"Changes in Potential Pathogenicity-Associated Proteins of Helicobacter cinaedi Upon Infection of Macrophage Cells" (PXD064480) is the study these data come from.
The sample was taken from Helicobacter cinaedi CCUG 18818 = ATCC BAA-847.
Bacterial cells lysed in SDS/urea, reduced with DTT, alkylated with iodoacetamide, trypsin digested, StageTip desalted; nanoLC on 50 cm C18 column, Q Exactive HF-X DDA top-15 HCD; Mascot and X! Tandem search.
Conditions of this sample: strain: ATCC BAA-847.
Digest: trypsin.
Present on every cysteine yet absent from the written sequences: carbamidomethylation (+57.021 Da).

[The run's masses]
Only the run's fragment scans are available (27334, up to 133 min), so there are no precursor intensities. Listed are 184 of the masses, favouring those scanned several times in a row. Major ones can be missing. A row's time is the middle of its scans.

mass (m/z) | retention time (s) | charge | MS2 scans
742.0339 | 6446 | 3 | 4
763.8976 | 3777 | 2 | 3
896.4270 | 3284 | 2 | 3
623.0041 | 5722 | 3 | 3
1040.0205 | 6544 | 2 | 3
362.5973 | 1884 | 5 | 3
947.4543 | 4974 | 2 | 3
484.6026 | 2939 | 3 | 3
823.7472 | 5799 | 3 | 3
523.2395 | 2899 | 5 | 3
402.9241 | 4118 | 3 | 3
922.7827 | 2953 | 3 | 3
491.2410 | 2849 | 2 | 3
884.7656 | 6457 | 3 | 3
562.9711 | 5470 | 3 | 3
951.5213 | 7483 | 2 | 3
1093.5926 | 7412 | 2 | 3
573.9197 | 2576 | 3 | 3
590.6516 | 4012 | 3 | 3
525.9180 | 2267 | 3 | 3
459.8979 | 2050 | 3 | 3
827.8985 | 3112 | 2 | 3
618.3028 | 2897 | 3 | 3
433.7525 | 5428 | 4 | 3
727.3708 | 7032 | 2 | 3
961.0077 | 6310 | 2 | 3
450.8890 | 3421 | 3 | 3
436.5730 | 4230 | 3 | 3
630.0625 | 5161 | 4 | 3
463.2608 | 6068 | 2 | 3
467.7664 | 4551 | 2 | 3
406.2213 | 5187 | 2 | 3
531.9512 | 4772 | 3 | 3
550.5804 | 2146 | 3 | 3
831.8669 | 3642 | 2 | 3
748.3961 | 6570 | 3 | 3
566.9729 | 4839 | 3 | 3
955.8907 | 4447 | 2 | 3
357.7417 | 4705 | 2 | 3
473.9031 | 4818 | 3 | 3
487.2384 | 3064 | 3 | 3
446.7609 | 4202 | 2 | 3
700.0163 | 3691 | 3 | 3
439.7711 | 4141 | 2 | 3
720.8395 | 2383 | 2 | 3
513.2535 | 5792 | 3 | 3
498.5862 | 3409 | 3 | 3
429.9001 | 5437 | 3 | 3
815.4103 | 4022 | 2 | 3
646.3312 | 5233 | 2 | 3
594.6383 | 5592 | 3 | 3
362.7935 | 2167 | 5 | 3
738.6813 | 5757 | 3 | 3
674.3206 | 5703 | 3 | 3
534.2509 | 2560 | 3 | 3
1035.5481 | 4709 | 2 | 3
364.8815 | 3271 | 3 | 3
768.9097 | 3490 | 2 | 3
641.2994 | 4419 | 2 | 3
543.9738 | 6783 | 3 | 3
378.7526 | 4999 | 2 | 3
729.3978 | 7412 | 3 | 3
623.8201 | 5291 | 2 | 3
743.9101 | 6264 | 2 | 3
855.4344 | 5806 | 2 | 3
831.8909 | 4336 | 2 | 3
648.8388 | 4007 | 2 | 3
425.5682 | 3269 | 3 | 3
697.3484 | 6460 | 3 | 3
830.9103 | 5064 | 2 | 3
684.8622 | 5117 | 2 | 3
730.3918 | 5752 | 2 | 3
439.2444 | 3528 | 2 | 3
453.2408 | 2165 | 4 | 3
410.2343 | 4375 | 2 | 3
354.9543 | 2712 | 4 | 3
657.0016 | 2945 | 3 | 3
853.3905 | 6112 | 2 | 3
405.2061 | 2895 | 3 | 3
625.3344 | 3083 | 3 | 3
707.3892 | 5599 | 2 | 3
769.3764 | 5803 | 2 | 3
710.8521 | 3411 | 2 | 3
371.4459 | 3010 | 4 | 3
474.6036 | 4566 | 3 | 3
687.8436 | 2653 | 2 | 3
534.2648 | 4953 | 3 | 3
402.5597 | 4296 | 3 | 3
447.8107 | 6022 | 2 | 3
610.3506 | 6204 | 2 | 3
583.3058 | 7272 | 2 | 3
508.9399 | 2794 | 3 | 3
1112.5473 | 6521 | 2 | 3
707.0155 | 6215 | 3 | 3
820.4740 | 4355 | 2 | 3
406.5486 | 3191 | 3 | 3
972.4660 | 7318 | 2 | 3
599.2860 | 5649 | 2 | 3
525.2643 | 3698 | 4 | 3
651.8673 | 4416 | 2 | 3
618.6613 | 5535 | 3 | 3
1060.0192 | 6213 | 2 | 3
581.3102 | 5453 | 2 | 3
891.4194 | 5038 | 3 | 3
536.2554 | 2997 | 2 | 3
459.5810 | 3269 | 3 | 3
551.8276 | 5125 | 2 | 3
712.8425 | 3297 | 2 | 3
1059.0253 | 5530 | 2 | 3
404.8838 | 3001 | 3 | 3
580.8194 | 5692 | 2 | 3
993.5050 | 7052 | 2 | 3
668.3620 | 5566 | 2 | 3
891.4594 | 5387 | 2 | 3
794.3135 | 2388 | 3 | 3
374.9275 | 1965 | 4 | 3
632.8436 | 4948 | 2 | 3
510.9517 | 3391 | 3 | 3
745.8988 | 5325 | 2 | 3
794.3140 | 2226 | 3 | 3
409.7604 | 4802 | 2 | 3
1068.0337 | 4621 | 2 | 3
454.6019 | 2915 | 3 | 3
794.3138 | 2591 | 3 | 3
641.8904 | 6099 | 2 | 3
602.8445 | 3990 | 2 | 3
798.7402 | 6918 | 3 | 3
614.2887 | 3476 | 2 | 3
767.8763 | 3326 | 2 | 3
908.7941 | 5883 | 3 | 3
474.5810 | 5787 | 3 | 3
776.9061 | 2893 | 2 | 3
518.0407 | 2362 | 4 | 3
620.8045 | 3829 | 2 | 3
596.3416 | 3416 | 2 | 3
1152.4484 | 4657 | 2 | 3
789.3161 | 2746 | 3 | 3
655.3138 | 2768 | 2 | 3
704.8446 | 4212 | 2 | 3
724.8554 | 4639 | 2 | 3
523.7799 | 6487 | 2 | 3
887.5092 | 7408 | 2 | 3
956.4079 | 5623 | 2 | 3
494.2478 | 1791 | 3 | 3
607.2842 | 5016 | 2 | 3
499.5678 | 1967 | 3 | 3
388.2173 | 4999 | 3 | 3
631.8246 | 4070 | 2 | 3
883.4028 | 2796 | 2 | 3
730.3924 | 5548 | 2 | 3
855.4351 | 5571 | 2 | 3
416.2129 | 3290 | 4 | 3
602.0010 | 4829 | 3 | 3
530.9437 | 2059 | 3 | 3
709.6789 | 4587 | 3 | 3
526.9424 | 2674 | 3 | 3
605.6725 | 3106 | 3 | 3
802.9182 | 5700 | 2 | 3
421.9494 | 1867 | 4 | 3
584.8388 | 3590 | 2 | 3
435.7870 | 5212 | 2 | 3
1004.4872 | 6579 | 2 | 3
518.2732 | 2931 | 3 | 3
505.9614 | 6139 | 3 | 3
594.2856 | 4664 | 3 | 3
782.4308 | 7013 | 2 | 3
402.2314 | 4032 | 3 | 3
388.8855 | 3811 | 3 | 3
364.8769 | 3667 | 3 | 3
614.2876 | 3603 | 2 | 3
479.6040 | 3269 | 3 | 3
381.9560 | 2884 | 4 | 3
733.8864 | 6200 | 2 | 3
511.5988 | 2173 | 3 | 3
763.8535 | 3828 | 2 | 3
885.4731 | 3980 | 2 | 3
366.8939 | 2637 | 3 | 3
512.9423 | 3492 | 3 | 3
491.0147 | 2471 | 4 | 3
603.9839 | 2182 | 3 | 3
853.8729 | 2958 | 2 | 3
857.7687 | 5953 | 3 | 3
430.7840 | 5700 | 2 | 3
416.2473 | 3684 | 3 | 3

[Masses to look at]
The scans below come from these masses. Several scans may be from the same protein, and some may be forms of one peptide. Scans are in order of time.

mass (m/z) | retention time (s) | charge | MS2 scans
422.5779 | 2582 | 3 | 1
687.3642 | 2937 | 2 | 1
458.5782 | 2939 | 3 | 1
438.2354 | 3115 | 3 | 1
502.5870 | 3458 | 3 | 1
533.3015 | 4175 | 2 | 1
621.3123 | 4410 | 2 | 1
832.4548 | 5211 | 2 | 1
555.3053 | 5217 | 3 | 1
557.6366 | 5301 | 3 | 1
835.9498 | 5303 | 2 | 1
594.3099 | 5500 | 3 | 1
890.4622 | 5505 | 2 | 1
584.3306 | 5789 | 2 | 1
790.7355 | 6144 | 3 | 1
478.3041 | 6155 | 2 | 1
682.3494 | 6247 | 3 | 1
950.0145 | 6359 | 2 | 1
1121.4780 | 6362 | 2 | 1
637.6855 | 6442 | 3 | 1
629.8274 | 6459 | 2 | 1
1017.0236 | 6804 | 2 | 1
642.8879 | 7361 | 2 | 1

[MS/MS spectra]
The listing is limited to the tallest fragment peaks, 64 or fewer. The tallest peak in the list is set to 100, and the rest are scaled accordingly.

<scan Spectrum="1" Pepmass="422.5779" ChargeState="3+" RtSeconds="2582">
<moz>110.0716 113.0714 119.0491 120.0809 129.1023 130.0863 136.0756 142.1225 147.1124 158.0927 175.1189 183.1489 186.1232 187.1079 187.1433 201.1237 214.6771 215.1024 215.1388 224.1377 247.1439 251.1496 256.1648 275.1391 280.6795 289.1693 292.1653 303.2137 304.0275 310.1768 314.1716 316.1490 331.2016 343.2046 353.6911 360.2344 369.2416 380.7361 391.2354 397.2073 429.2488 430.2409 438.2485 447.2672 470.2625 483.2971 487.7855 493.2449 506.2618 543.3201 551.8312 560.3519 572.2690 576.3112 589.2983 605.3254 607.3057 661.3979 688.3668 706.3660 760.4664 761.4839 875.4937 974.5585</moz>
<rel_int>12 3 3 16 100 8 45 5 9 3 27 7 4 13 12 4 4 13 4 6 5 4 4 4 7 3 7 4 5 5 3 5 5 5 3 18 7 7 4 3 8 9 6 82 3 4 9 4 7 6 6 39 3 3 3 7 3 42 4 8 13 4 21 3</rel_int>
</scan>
Sequence: not identified

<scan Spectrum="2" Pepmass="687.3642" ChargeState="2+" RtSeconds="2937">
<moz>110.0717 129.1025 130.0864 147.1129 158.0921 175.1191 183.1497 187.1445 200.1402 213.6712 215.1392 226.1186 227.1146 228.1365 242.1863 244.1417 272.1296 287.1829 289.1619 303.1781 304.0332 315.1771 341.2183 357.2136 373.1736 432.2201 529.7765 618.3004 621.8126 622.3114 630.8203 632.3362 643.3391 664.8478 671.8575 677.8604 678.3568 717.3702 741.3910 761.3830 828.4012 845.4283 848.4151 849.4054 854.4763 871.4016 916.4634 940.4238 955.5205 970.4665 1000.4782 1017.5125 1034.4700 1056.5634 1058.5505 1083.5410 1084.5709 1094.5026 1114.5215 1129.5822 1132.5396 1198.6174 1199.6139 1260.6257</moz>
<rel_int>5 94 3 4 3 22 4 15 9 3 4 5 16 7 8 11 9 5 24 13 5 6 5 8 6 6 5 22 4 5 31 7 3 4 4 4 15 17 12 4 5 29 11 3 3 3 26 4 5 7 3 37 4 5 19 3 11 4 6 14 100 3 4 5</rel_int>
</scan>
Sequence: IKDTAQVWEGAR [0.99]
Fragment assignments: 1132.5396 (y10), 1017.5125 (y9), 630.8203 (y11(2+)), 845.4283 (y7), 916.4634 (y8), 618.3004 (y5), 175.1191 (y1), 717.3702 (y6), 678.3568 (precursor-18(2+)), 303.1781 (y3), 200.1402 (int(QV-28)), 242.1863 (b2), 357.2136 (b3), 228.1365 (int(QV)), 1114.5215 (y10-18), 432.2201 (y4), 828.4012 (y7-17), 1260.6257 (y11), 622.3114 (y11-17(2+)), 621.8126 (y11-18(2+)), 1199.6139 (b11), 1000.4782 (y9-17), 158.0921 (y1-17)

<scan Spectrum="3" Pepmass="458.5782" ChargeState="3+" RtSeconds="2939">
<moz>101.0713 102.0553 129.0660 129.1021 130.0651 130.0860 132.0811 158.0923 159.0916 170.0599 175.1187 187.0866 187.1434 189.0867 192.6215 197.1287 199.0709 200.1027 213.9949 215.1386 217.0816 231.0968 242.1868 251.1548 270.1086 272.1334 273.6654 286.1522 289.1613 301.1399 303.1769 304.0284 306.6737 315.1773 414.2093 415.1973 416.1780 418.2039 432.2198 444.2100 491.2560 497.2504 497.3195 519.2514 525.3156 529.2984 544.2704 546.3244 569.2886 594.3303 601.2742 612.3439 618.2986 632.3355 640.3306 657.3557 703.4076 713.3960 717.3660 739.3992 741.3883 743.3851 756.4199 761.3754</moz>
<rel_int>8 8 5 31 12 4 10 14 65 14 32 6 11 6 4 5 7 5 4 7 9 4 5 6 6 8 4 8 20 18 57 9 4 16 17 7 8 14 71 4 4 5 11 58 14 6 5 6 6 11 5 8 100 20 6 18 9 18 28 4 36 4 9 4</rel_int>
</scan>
The same neutral mass as scan 2, at another charge and at about the same time. Shared peaks include scan 2's b2, y1, y3, y4, y5 and y6.
Sequence: IKDTAQVWEGAR [0.98]
Fragment assignments: 618.2986 (y5), 432.2198 (y4), 159.0916 (imm W), 303.1769 (y3), 175.1187 (y1), 717.3660 (y6), 657.3557 (b6), 301.1399 (y5-17(2+)), 414.2093 (y4-18), 158.0923 (y1-17), 756.4199 (b7), 217.0816 (int(DT)), 286.1522 (y3-17), 101.0713 (imm Q), 102.0553 (imm E), 416.1780 (int(DTAQ)), 199.0709 (int(DT-18)), 415.1973 (y4-17), 529.2984 (b5), 640.3306 (b6-17), 189.0867 (int(DT-28)), 200.1027 (int(AQ)), 601.2742 (y5-17), 242.1868 (b2), 129.0660 (int(GA)), 739.3992 (b7-17)

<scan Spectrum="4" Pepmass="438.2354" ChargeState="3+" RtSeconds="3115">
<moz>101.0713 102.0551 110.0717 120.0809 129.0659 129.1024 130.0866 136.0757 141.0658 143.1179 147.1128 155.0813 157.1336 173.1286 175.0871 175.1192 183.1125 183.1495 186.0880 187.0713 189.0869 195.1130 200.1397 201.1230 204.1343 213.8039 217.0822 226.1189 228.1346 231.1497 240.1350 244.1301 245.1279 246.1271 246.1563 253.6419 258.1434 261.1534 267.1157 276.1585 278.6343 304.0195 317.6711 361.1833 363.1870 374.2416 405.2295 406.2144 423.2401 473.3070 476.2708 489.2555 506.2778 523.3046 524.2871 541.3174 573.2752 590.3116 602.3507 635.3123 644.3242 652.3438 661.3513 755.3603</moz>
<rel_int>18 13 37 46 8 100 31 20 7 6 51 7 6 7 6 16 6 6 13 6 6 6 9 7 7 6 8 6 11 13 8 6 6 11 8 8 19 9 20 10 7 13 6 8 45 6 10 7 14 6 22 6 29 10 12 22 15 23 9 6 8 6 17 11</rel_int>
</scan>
Sequence: KFFTQANLSEK [0.99]
Fragment assignments: 129.1024 (y1-18), 147.1128 (y1), 120.0809 (imm F), 363.1870 (y3), 130.0866 (y1-17), 506.2778 (b4-18), 590.3116 (y5), 476.2708 (y4), 258.1434 (y2-18), 101.0713 (imm Q), 661.3513 (y6), 423.2401 (b3), 186.0880 (int(AN)), 102.0551 (imm E), 524.2871 (b4), 228.1346 (int(NL)), 276.1585 (y2), 405.2295 (b3-18), 200.1397 (int(NL-28)), 253.6419 (b4-18(2+)), 644.3242 (y6-17), 217.0822 (int(SE)), 406.2144 (b3-17), 201.1230 (int(LS)), 173.1286 (int(LS-28)), 183.1125 (int(LS-18)), 635.3123 (b5-17), 652.3438 (b5), 189.0869 (int(SE-28)), 317.6711 (b5-18(2+))

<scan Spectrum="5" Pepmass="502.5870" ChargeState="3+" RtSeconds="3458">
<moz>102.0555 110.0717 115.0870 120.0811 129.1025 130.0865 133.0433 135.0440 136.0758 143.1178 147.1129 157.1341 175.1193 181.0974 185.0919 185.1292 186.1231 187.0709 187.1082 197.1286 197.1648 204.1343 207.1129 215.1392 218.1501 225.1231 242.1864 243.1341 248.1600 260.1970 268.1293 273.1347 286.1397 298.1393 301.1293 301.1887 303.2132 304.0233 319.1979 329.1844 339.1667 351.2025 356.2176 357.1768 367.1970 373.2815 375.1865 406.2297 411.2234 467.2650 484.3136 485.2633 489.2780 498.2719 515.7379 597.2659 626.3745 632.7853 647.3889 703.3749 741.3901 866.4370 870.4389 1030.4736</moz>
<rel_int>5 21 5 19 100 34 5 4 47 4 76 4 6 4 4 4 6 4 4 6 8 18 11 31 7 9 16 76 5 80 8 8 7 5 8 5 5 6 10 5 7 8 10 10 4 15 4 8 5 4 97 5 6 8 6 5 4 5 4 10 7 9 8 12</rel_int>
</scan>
Sequence: KLAYCEDKFFGK [0.99]
Fragment assignments: 129.1025 (y1-18), 147.1129 (y1), 136.0758 (imm Y), 130.0865 (y1-17), 120.0811 (imm F), 204.1343 (y2), 242.1864 (b2), 1030.4736 (y8), 351.2025 (y3), 870.4389 (y7), 498.2719 (y4), 741.3901 (y6), 515.7379 (y8(2+)), 186.1231 (y2-18), 597.2659 (y9(2+)), 133.0433 (imm C(cam)), 632.7853 (y10(2+)), 102.0555 (imm E), 626.3745 (y5), 187.1082 (y2-17)

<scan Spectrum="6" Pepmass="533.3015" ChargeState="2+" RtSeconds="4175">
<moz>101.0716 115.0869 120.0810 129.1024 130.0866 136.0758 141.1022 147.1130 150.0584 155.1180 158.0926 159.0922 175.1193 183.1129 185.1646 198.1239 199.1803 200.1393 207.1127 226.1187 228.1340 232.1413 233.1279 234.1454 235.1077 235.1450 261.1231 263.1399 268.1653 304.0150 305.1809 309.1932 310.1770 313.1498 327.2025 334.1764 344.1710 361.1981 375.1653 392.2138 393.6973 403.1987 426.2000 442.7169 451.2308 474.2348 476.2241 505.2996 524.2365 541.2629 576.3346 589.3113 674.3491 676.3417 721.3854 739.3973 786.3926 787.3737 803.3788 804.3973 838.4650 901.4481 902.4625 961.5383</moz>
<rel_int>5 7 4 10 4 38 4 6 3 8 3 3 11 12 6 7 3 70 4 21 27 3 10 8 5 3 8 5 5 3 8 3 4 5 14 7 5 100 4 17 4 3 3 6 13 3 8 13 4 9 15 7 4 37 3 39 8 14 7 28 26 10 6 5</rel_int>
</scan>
Sequence: NLVYALSASK [0.99]
Fragment assignments: 361.1981 (y7-18(2+)), 200.1393 (a2), 739.3973 (y7), 136.0758 (imm Y), 228.1340 (b2), 838.4650 (y8), 392.2138 (y4), 576.3346 (y6), 327.2025 (b3), 505.2996 (y5), 129.1024 (y1-18), 305.1809 (y3), 234.1454 (y2), 334.1764 (int(VYA)), 147.1130 (y1), 902.4625 (b9-17), 235.1077 (int(YA)), 263.1399 (int(VY)), 130.0866 (y1-17), 207.1127 (int(YA-28)), 310.1770 (b3-17), 235.1450 (int(VY-28)), 309.1932 (b3-18), 721.3854 (y7-18)

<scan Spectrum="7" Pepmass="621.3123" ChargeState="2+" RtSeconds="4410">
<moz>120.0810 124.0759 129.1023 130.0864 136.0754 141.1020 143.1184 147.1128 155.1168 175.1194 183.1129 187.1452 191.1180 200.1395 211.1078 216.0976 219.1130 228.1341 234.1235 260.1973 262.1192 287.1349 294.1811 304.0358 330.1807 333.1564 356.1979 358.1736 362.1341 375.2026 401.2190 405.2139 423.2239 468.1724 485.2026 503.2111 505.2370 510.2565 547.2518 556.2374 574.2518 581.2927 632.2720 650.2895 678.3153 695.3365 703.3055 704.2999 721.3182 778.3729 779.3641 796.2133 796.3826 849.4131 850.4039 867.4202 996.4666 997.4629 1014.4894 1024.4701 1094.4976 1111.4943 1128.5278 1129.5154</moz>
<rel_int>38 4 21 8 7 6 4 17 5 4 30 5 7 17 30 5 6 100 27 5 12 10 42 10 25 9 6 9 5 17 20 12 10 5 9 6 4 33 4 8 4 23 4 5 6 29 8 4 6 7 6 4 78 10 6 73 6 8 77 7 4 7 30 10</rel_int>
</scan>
Sequence: INFATNASEFK [0.99]
Fragment assignments: 228.1341 (b2), 796.3826 (y7), 1014.4894 (y9), 867.4202 (y8), 294.1811 (y2), 120.0810 (imm F), 510.2565 (y4), 1128.5278 (y10), 211.1078 (b2-17), 695.3365 (y6), 234.1235 (int(NF-28)), 581.2927 (y5), 129.1023 (y1-18), 200.1395 (a2), 375.2026 (b3), 147.1128 (y1), 262.1192 (int(NF)), 405.2139 (y3-18), 287.1349 (int(ATN)), 423.2239 (y3), 849.4131 (y8-18), 333.1564 (int(NFA)), 358.1736 (b3-17), 997.4629 (y9-17), 130.0864 (y1-17), 191.1180 (int(FA-28)), 778.3729 (y7-18), 779.3641 (y7-17), 678.3153 (y6-17), 219.1130 (int(FA)), 216.0976 (int(TN))

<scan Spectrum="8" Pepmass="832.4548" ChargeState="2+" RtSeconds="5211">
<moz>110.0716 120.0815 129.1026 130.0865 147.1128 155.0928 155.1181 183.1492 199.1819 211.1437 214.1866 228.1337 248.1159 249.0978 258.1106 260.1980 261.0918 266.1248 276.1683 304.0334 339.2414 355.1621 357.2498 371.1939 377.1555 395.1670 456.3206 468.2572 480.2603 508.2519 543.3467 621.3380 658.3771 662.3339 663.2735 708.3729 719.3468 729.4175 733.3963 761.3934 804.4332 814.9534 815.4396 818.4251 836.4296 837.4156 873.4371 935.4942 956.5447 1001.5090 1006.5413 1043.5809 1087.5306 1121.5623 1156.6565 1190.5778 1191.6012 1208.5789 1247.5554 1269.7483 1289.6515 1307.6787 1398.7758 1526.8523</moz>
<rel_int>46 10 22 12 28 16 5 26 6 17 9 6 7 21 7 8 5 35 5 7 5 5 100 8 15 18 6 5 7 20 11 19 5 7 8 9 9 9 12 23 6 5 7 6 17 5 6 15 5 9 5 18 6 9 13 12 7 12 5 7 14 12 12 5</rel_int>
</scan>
Sequence: HQEILSQVADSVPIK [0.99]
Fragment assignments: 357.2498 (y3), 110.0716 (imm H), 266.1248 (b2), 147.1128 (y1), 183.1492 (int(PI-28)), 129.1026 (y1-18), 249.0978 (b2-17), 508.2519 (b4), 621.3380 (b5), 395.1670 (b3), 1043.5809 (y10), 211.1437 (int(PI)), 836.4296 (b7), 377.1555 (b3-18), 935.4942 (b8), 1289.6515 (b12-18), 1156.6565 (y11), 1398.7758 (y13), 1307.6787 (b12), 130.0865 (y1-17), 1208.5789 (b11), 1190.5778 (b11-18), 543.3467 (y5), 1121.5623 (b10), 729.4175 (y7), 708.3729 (b6), 260.1980 (y2), 371.1939 (int(QEI)), 248.1159 (b2-18), 258.1106 (int(QE)), 1269.7483 (y12), 480.2603 (a4), 456.3206 (y4), 228.1337 (int(QV)), 818.4251 (b7-18), 1006.5413 (b9), 339.2414 (y3-18), 956.5447 (y9), 468.2572 (b8(2+)), 658.3771 (y6), 1526.8523 (y14)

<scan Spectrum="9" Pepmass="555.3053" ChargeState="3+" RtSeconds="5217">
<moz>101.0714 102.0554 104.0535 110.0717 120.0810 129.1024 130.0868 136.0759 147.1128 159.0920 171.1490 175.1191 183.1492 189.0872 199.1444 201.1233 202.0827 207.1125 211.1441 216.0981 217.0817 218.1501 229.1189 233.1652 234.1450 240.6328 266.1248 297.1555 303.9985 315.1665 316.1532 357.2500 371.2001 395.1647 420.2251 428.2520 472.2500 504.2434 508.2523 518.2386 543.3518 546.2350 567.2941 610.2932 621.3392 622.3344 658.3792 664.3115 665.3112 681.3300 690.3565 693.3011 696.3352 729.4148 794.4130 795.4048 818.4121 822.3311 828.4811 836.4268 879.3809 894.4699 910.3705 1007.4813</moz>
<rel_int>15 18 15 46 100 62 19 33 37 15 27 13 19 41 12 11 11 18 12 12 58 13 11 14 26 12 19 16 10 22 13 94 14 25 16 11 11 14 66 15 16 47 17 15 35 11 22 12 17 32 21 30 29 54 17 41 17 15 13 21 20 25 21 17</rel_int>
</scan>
Same neutral mass as scan 8, at another charge and at about the same time. The peaks in common include scan 8's b4, b5, b7, y1, y3, y5, y6 and y7.
Sequence: HQEILSQVADSVPIK [0.99]
Fragment assignments: 357.2500 (y3), 508.2523 (b4), 129.1024 (y1-18), 729.4148 (y7), 110.0717 (imm H), 147.1128 (y1), 621.3392 (b5), 395.1647 (b3), 315.1665 (int(SQV)), 658.3792 (y6), 690.3565 (b6-18), 836.4268 (b7), 266.1248 (b2), 130.0868 (y1-17), 102.0554 (imm E), 818.4121 (b7-18), 543.3518 (y5), 297.1555 (int(SQV-18)), 101.0714 (imm Q), 828.4811 (y8), 428.2520 (int(LSQV))
Likely co-fragmented peptide: MREEFEQFIKDYETHSK, charge 4, m/z 555.01; its peaks: 234.1450 (y2), 472.2500 (y4), 546.2350 (b4), 693.3011 (b5), 879.3809 (y7), 1007.4813 (y8)

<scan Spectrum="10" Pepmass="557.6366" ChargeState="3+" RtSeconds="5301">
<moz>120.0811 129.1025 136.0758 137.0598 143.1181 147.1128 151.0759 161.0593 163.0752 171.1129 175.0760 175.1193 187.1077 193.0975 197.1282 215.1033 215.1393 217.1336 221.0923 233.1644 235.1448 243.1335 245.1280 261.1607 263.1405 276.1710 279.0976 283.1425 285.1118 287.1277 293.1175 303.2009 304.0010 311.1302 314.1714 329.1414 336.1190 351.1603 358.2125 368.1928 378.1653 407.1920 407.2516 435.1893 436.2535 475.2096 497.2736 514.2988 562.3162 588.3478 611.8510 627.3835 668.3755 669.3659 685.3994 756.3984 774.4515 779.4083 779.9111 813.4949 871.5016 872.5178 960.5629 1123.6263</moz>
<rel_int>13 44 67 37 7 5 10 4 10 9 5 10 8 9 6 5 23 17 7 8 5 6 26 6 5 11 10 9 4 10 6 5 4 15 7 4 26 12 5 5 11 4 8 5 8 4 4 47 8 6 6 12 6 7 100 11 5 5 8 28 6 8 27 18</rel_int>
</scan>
Sequence: LGYDVYFKPTQAIR [0.99]
Fragment assignments: 685.3994 (y6), 136.0758 (imm Y), 813.4949 (y7), 960.5629 (y8), 336.1190 (int(GYD)), 1123.6263 (y9), 120.0811 (imm F), 378.1653 (int(YDV)), 175.1193 (y1), 171.1129 (b2), 562.3162 (y9(2+)), 779.9111 (y13(2+) M+1), 407.2516 (y7(2+)), 669.3659 (y11(2+)), 143.1181 (a2), 588.3478 (y5), 668.3755 (y6-17), 611.8510 (y10(2+)), 779.4083 (y13(2+)), 435.1893 (int(GYDV))

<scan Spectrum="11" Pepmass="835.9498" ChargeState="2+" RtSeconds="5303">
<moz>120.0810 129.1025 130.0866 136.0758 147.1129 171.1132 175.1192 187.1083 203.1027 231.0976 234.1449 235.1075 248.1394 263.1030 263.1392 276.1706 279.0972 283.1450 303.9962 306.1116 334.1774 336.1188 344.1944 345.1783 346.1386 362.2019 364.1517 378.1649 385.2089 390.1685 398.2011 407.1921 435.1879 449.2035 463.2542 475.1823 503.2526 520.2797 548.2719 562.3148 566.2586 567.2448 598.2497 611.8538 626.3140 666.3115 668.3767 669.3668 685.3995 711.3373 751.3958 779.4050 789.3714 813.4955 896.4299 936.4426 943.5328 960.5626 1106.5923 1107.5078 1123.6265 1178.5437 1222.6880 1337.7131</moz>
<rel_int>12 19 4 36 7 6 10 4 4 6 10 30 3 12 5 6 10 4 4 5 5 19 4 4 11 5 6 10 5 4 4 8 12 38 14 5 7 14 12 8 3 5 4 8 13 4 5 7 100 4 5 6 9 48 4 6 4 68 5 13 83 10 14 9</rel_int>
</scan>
The same neutral mass as scan 10, at another charge and at about the same time. The peaks in common include that scan's y6, y7, y8, y9, y9(2+), y10(2+), y11(2+) and y13(2+).
Sequence: LGYDVYFKPTQAIR [0.99]
Fragment assignments: 685.3995 (y6), 1123.6265 (y9), 960.5626 (y8), 813.4955 (y7), 449.2035 (b4), 136.0758 (imm Y), 336.1188 (int(GYD)), 520.2797 (a5), 1222.6880 (y10), 120.0810 (imm F), 548.2719 (b5), 435.1879 (int(GYDV)), 175.1192 (y1), 279.0972 (int(YD)), 378.1649 (int(YDV)), 1337.7131 (y11), 562.3148 (y9(2+)), 611.8538 (y10(2+)), 669.3668 (y11(2+)), 276.1706 (int(FK)), 171.1132 (b2), 779.4050 (y13(2+)), 1106.5923 (y9-17), 334.1774 (b3), 263.1392 (int(VY)), 668.3767 (y6-17), 943.5328 (y8-17), 711.3373 (b6), 398.2011 (int(PTQA))

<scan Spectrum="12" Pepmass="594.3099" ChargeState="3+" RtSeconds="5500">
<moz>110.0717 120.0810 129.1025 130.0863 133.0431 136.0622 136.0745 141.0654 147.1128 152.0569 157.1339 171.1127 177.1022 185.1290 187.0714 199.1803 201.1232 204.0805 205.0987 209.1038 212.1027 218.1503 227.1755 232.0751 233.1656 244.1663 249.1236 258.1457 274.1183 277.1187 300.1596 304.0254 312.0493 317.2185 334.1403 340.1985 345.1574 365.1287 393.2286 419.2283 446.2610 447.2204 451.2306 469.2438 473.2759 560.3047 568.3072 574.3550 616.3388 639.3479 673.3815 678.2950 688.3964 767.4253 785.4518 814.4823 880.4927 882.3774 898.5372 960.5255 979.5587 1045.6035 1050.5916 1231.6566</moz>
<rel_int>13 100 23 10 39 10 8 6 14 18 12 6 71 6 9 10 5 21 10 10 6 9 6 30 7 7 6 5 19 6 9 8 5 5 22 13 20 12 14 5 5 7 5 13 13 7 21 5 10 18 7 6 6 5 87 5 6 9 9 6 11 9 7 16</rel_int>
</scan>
Sequence: GFCAIGEFIPNKEVAK picked at isotope +1 [0.99]
Fragment assignments: 120.0810 (imm F), 785.4518 (y7), 177.1022 (a2), 133.0431 (imm C(cam)), 232.0751 (int(CA)), 129.1025 (y1-18), 334.1403 (int(GEF)), 568.3072 (int(PNKEV)), 204.0805 (int(CA-28)), 345.1574 (int(CAI)), 639.3479 (int(PNKEVA)), 1231.6566 (y11), 147.1128 (y1), 393.2286 (y7(2+)), 469.2438 (int(PNKE)), 340.1985 (int(PNK)), 157.1339 (int(AI-28)), 365.1287 (b3), 205.0987 (b2), 616.3388 (y11(2+)), 130.0863 (y1-17), 898.5372 (y8), 882.3774 (b8), 218.1503 (y2), 1045.6035 (y9), 187.0714 (int(GE)), 447.2204 (int(IGEF)), 277.1187 (int(EF)), 249.1236 (int(EF-28)), 688.3964 (y6), 185.1290 (int(AI)), 212.1027 (int(PN)), 171.1127 (int(IG)), 201.1232 (y2-17), 317.2185 (y3), 446.2610 (y4), 258.1457 (int(KE)), 574.3550 (y5)

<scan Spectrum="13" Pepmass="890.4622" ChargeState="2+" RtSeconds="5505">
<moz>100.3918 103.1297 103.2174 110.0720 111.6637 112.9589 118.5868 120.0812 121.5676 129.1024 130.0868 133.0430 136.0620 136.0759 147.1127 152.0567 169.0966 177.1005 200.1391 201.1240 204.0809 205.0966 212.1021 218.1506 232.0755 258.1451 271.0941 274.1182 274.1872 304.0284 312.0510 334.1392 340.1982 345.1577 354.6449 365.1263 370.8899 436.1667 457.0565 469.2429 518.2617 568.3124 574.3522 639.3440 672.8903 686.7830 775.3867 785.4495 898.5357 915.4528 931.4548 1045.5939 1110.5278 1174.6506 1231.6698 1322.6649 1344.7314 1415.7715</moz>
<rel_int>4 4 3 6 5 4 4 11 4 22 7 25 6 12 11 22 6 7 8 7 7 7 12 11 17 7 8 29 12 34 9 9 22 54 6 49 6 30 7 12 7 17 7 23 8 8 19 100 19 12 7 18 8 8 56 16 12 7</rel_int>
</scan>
Sequence: GFCAIGEFIPNKEVAK [0.99]
Fragment assignments: 785.4495 (y7), 1231.6698 (y11), 345.1577 (int(CAI)), 365.1263 (b3), 436.1667 (b4), 133.0430 (imm C(cam)), 639.3440 (int(PNKEVA)), 340.1982 (int(PNK)), 129.1024 (y1-18), 898.5357 (y8), 1045.5939 (y9), 232.0755 (int(CA)), 469.2429 (int(PNKE)), 212.1021 (int(PN)), 1344.7314 (y12), 147.1127 (y1), 218.1506 (y2), 120.0812 (imm F), 334.1392 (int(GEF)), 200.1391 (y2-18), 1174.6506 (y10), 672.8903 (y12(2+)), 1415.7715 (y13), 130.0868 (y1-17), 177.1005 (a2), 574.3522 (y5), 201.1240 (y2-17), 258.1451 (int(KE)), 205.0966 (b2), 204.0809 (int(CA-28))

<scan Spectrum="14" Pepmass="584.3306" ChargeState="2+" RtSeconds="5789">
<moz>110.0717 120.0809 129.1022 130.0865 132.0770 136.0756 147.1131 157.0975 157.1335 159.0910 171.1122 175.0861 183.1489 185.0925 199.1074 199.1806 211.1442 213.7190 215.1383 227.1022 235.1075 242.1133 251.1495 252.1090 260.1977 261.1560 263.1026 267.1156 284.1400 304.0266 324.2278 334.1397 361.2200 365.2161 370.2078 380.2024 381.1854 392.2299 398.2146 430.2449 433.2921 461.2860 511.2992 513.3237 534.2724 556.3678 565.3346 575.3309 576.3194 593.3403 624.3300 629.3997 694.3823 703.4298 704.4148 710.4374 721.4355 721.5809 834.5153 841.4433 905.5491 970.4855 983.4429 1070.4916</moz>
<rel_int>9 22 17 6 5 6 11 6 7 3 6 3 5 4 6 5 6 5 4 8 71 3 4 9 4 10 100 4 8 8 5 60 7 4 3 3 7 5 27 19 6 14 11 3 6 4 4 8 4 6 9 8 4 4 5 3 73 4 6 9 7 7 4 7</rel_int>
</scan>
Sequence: DFAIPLLHNK [0.99]
Fragment assignments: 263.1026 (b2), 721.4355 (y6), 235.1075 (a2), 334.1397 (b3), 398.2146 (y3), 120.0809 (imm F), 129.1022 (y1-18), 461.2860 (int(PLLH)), 511.2992 (y4), 147.1131 (y1), 261.1560 (y2), 110.0717 (imm H), 252.1090 (int(HN)), 575.3309 (int(PLLHN)), 361.2200 (y6(2+)), 381.1854 (y3-17), 905.5491 (y8), 834.5153 (y7), 211.1442 (int(IP)), 130.0865 (y1-17), 704.4148 (y6-17), 324.2278 (int(IPL)), 183.1489 (int(IP-28)), 251.1495 (int(LH)), 380.2024 (y3-18)

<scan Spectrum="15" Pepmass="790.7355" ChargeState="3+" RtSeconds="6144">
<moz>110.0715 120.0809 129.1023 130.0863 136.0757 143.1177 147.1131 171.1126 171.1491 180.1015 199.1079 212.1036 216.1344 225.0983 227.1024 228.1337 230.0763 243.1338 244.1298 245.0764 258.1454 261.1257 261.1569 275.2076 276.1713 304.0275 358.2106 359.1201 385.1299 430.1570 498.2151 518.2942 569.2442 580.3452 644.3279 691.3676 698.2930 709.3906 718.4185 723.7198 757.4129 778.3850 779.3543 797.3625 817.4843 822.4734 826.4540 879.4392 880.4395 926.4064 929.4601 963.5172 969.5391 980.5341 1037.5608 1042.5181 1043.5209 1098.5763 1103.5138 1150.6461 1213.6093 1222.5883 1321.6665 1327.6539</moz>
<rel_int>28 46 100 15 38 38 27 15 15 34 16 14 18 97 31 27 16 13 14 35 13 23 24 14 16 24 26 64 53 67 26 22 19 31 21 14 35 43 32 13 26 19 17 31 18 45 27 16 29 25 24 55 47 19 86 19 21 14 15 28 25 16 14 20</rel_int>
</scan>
Sequence: GLSKEELN[+0.9840]GLNDEFLESAFKK picked at isotope +1 [0.90]
Fragment assignments: 129.1023 (y1-18), 359.1201 (int(NDE)), 969.5391 (y8), 120.0809 (imm F), 822.4734 (y7), 709.3906 (y6), 143.1177 (a2), 580.3452 (y5), 147.1131 (y1), 757.4129 (b7), 1213.6093 (y10), 929.4601 (b9), 644.3279 (b6), 1327.6539 (y11), 130.0863 (y1-17), 171.1126 (b2), 275.2076 (y2), 1098.5763 (y9), 258.1454 (b3)

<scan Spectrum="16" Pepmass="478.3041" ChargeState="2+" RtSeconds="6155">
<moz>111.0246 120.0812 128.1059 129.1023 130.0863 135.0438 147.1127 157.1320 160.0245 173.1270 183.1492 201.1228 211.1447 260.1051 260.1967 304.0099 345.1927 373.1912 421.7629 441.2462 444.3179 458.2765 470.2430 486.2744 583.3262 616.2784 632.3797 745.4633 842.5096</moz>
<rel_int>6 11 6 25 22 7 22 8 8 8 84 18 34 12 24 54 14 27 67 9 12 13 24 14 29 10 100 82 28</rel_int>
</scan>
Sequence: LPLGMAILK [0.99]
Fragment assignments: 632.3797 (y6), 183.1492 (a2), 745.4633 (y7), 421.7629 (y8(2+)), 211.1447 (b2), 583.3262 (b6), 842.5096 (y8), 373.1912 (int(LGMA)), 129.1023 (y1-18), 260.1967 (y2), 470.2430 (int(PLGMA)), 147.1127 (y1), 130.0863 (y1-17), 260.1051 (int(GMA)), 444.3179 (y4)

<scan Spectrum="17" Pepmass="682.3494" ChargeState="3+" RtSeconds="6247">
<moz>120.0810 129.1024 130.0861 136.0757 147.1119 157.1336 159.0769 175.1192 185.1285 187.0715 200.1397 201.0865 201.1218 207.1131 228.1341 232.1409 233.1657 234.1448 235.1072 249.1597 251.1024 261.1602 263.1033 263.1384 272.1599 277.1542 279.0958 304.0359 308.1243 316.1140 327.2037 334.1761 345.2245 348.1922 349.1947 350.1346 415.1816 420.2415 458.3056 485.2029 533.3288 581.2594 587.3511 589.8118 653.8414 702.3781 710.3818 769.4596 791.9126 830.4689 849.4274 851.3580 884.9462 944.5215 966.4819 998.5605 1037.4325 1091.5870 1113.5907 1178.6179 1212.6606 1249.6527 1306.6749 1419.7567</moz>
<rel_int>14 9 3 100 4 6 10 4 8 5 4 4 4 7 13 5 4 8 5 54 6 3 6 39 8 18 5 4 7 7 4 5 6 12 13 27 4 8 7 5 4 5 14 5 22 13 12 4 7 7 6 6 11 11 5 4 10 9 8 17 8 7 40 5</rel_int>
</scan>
Sequence: IYADYIGASFNKDEILGR [0.99]
Fragment assignments: 136.0757 (imm Y), 249.1597 (a2), 1306.6749 (y12), 350.1346 (int(YAD)), 653.8414 (y12(2+)), 277.1542 (b2), 1178.6179 (y10), 587.3511 (y5), 120.0810 (imm F), 702.3781 (y6), 348.1922 (b3), 710.3818 (y13(2+)), 944.5215 (y8), 884.9462 (y16(2+)), 159.0769 (int(AS)), 1091.5870 (y9), 791.9126 (y14(2+)), 1249.6527 (y11), 830.4689 (y7), 458.3056 (y4), 207.1131 (int(YA-28)), 849.4274 (y15(2+)), 345.2245 (y3), 251.1024 (int(DY-28)), 589.8118 (y10(2+)), 235.1072 (int(YA)), 232.1409 (y2), 966.4819 (y17(2+)), 279.0958 (int(DY)), 334.1761 (int(YIG)), 1419.7567 (y13), 187.0715 (int(AD)), 175.1192 (y1)

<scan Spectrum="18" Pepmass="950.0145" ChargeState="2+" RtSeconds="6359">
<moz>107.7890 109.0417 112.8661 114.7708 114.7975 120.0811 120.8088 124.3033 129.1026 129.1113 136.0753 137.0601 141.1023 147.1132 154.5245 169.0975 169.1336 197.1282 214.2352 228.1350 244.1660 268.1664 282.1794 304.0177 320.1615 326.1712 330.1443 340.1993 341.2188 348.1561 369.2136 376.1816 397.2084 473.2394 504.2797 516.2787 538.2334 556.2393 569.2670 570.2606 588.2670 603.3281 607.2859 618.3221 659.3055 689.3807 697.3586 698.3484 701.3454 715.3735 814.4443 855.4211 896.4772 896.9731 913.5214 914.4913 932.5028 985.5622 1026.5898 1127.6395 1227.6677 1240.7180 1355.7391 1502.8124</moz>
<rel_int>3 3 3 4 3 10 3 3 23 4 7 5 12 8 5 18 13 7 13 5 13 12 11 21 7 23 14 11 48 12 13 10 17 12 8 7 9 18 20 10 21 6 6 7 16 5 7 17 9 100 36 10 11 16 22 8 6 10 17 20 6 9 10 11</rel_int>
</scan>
Sequence: APVEFDLTLVVPNKNDK [0.99]
Fragment assignments: 715.3735 (y6), 814.4443 (y7), 129.1026 (y1-18), 326.1712 (int(PVE)), 913.5214 (y8), 588.2670 (int(PVEFD)), 569.2670 (int(PNKND)), 1127.6395 (y10), 169.0975 (b2), 698.3484 (y6-17), 1026.5898 (y9), 397.2084 (b4), 659.3055 (b6), 169.1336 (int(PV-28)), 369.2136 (a4), 268.1664 (b3), 473.2394 (int(PVEF)), 141.1023 (a2), 896.4772 (y8-17), 1502.8124 (y13), 340.1993 (int(PNK)), 120.0811 (imm F), 1355.7391 (y12), 855.4211 (b8-18), 376.1816 (y3), 1240.7180 (y11), 504.2797 (y4), 914.4913 (y16(2+)), 147.1132 (y1), 697.3586 (y6-18), 197.1282 (int(PV)), 618.3221 (y5)

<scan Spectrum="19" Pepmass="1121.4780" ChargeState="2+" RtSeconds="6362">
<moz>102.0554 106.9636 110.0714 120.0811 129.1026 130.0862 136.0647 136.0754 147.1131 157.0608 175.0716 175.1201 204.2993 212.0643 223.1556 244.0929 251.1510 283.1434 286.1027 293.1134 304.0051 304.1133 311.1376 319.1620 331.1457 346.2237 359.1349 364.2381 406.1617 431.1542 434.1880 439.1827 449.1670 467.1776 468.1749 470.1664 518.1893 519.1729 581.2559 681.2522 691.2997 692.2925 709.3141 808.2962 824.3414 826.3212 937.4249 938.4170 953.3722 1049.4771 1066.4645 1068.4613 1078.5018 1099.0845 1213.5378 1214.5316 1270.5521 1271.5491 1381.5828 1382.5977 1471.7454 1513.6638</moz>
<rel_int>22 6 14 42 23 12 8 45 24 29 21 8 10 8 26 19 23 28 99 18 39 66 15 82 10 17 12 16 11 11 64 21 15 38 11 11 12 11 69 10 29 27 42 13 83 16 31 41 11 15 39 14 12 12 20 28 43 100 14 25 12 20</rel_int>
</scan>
Sequence: SSEYFNNQGFEIDQFDGDK picked at isotope +2 [0.98]
Fragment assignments: 1271.5491 (y11 M+1), 286.1027 (b3-18), 824.3414 (y7), 319.1620 (y3), 581.2559 (y5), 304.1133 (b3), 434.1880 (y4), 136.0754 (imm Y), 1270.5521 (y11), 120.0811 (imm F), 709.3141 (y6), 1066.4645 (y9), 467.1776 (b4), 937.4249 (y8), 691.2997 (y6-18), 157.0608 (b2-18), 283.1434 (int(YF-28)), 1214.5316 (y10 M+1), 692.2925 (y6-17), 1382.5977 (y12-17 M+1), 147.1131 (y1), 129.1026 (y1-18), 102.0554 (imm E), 175.0716 (b2), 439.1827 (a4), 1213.5378 (y10), 244.0929 (int(DQ)), 293.1134 (int(EY)), 311.1376 (int(YF)), 449.1670 (b4-18), 1381.5828 (y12-17), 130.0862 (y1-17)

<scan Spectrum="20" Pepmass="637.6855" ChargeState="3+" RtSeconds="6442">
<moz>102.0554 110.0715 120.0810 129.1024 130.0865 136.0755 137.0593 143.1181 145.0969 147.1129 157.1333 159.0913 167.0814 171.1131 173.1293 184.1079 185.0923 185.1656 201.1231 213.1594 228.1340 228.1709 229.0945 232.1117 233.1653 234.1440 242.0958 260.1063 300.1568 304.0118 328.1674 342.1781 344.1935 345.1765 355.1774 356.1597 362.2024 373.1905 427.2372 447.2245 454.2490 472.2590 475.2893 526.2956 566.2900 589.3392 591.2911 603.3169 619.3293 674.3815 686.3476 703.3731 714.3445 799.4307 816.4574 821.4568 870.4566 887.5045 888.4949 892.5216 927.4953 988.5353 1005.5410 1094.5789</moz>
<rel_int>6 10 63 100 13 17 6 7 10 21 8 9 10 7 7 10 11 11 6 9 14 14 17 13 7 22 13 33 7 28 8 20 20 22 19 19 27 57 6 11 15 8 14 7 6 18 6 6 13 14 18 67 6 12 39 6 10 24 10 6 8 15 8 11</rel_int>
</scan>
Sequence: unassigned

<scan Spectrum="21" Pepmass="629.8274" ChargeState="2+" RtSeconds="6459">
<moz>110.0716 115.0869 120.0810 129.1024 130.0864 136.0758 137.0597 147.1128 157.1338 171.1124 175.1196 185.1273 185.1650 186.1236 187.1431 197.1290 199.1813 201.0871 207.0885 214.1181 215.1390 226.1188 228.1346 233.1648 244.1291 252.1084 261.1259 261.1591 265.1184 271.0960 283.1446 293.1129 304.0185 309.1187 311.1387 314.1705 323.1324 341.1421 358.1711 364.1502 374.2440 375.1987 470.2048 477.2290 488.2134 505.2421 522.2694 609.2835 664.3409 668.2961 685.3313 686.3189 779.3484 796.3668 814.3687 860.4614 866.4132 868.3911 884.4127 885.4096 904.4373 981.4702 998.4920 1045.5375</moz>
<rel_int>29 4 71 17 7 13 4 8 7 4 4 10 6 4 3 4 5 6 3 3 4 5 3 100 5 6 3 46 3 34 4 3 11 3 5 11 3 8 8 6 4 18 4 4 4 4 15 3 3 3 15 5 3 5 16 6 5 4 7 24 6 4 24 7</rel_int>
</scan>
Sequence: FILAEYFNNK [0.99]
Fragment assignments: 233.1648 (a2), 120.0810 (imm F), 261.1591 (b2), 998.4920 (b8), 885.4096 (y7), 375.1987 (y3), 129.1024 (y1-18), 814.3687 (y6), 522.2694 (y4), 685.3313 (y5), 136.0758 (imm Y), 314.1705 (int(LAE)), 185.1273 (int(LA)), 147.1128 (y1), 358.1711 (y3-17), 130.0864 (y1-17), 157.1338 (int(LA-28)), 201.0871 (int(AE)), 364.1502 (int(AEY)), 796.3668 (y6-18), 311.1387 (int(YF)), 244.1291 (y2-17), 374.2440 (b3), 283.1446 (int(YF-28)), 981.4702 (b8-17), 868.3911 (y7-17), 505.2421 (y4-17), 265.1184 (int(EY-28)), 293.1129 (int(EY))
Likely co-fragmented peptide: HNVLEAMAHFQAEFDK, charge 3, m/z 629.63; its peaks: 252.1084 (b2), 609.2835 (y5), 664.3409 (b6), 866.4132 (b8), 884.4127 (y7)

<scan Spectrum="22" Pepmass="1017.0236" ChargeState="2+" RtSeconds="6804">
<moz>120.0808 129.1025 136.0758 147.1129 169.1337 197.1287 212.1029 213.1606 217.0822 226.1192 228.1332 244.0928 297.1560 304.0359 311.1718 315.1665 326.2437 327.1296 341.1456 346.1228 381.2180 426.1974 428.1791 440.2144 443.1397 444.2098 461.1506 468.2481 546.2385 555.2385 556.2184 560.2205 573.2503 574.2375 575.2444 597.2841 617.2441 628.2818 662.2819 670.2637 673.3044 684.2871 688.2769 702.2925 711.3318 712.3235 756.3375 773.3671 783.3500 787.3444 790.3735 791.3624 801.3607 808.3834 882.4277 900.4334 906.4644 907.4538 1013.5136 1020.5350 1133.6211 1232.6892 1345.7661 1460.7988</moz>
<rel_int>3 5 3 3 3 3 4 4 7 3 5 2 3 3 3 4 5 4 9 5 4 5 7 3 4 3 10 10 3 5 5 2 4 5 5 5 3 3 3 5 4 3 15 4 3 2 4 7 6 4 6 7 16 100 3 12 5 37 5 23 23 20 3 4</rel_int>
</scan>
Sequence: AGVSEEDIVIIVPNESFSK [0.99]
Fragment assignments: 808.3834 (y7), 907.4538 (y8), 1020.5350 (y9), 1133.6211 (y10), 1232.6892 (y11), 801.3607 (b8), 688.2769 (b7), 900.4334 (b9), 461.1506 (int(SEED)), 468.2481 (y4), 341.1456 (int(PNE)), 791.3624 (y7-17), 217.0822 (int(SE)), 428.1791 (int(PNES)), 773.3671 (a8), 783.3500 (b8-18), 790.3735 (y7-18), 129.1025 (y1-18), 575.2444 (int(PNESF)), 597.2841 (y5), 670.2637 (b7-18), 346.1228 (int(SEE)), 1013.5136 (b10), 326.2437 (int(IVI)), 426.1974 (b5-18), 228.1332 (b3), 555.2385 (b6-18), 573.2503 (b6), 213.1606 (int(IV)), 381.2180 (y3), 315.1665 (b4), 212.1029 (int(PN)), 1460.7988 (y13), 444.2098 (b5), 311.1718 (int(VPN)), 882.4277 (b9-18), 297.1560 (b4-18), 711.3318 (y6), 1345.7661 (y12), 147.1129 (y1), 440.2144 (int(VPNE)), 662.2819 (int(PNESFS)), 197.1287 (int(VP)), 169.1337 (int(VP-28)), 120.0808 (imm F), 244.0928 (int(NE))

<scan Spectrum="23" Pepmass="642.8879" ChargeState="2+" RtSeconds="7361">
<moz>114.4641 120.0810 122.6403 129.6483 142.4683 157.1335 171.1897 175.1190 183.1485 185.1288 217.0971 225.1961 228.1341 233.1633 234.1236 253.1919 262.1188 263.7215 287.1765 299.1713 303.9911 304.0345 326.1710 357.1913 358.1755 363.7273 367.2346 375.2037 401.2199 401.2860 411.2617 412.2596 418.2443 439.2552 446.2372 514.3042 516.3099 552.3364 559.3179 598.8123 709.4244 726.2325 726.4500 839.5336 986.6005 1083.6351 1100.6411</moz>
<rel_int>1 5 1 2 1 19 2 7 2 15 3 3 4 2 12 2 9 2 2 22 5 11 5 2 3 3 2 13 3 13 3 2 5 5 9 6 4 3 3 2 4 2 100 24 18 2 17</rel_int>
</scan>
Sequence: ALNFLPLDILR [0.99]
Fragment assignments: 726.4500 (y6), 839.5336 (y7), 299.1713 (b3), 157.1335 (a2), 986.6005 (y8), 1100.6411 (y9), 185.1288 (b2), 401.2860 (y3), 375.2037 (int(LNF)), 234.1236 (int(NF-28)), 262.1188 (int(NF)), 446.2372 (b4), 175.1190 (y1), 439.2552 (int(LPLD)), 418.2443 (a4), 120.0810 (imm F), 326.1710 (int(PLD)), 709.4244 (y6-17), 228.1341 (int(LN)), 516.3099 (y4), 363.7273 (y6(2+)), 411.2617 (y7-18(2+)), 552.3364 (int(PLDIL)), 559.3179 (b5)

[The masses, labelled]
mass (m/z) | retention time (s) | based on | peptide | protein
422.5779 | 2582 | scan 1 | not assigned | -
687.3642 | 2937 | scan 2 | IKDTAQVWEGAR | Catalase-related peroxidase (A0AAI8QGM3)
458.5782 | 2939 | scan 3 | IKDTAQVWEGAR | Catalase-related peroxidase (A0AAI8QGM3)
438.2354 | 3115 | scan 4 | KFFTQANLSEK | PD-(D/E)XK endonuclease-like domain-containing protein (A0AAI8MMQ5)
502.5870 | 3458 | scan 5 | KLAYCEDKFFGK | PD-(D/E)XK endonuclease-like domain-containing protein (A0AAI8MMQ5)
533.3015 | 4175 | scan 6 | NLVYALSASK | Catalase-related peroxidase (A0AAI8QGM3)
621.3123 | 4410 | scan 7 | INFATNASEFK | Catalase-related peroxidase (A0AAI8QGM3)
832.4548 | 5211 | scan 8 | HQEILSQVADSVPIK | PD-(D/E)XK endonuclease-like domain-containing protein (A0AAI8MMQ5)
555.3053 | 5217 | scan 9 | HQEILSQVADSVPIK | PD-(D/E)XK endonuclease-like domain-containing protein (A0AAI8MMQ5)
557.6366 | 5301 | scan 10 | LGYDVYFKPTQAIR | Outer membrane protein (A0ABN0B9P9)
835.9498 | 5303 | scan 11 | LGYDVYFKPTQAIR | Outer membrane protein (A0ABN0B9P9)
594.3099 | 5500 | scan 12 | GFCAIGEFIPNKEVAK picked at isotope +1 | Catalase-related peroxidase (A0AAI8QGM3)
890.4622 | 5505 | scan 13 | GFCAIGEFIPNKEVAK | Catalase-related peroxidase (A0AAI8QGM3)
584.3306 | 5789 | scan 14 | DFAIPLLHNK | Catalase-related peroxidase (A0AAI8QGM3)
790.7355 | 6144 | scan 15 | GLSKEELN[+0.9840]GLNDEFLESAFKK picked at isotope +1 | Catalase-related peroxidase (A0AAI8QGM3)
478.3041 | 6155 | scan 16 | LPLGMAILK | PD-(D/E)XK endonuclease-like domain-containing protein (A0AAI8MMQ5)
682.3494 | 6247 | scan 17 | IYADYIGASFNKDEILGR | Outer membrane protein (A0ABN0B9P9)
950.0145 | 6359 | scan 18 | APVEFDLTLVVPNKNDK | Catalase-related peroxidase (A0AAI8QGM3)
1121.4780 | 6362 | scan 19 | SSEYFNNQGFEIDQFDGDK picked at isotope +2 | Outer membrane protein (A0ABN0B9P9)
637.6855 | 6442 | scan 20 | not assigned | -
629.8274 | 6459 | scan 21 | FILAEYFNNK | Outer membrane protein (A0ABN0B9P9)
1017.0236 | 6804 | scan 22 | AGVSEEDIVIIVPNESFSK | PD-(D/E)XK endonuclease-like domain-containing protein (A0AAI8MMQ5)
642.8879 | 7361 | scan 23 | ALNFLPLDILR | PD-(D/E)XK endonuclease-like domain-containing protein (A0AAI8MMQ5)

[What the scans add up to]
- Scans 2, 3, 6, 7, 12, 13, 14, 15 and 18: 7 peptides of Catalase-related peroxidase (HCBAA847_0874, A0AAI8QGM3). These scans cover residues 62-87, 132-142, 222-242, 247-275 and 319-328 of its 329 residues.
- Scans 4, 5, 8, 9, 16, 22 and 23: 6 peptides of PD-(D/E)XK endonuclease-like domain-containing protein (HCBAA847_1166, A0AAI8MMQ5). These scans cover residues 58-66, 179-193, 204-214, 268-286, 523-534 and 632-642 of its 777 residues.
- Scans 10, 11, 17, 19 and 21: 4 peptides of Outer membrane protein (HCCG_00843, A0ABN0B9P9). These scans cover residues 61-79, 90-121 and 189-198 of its 235 residues.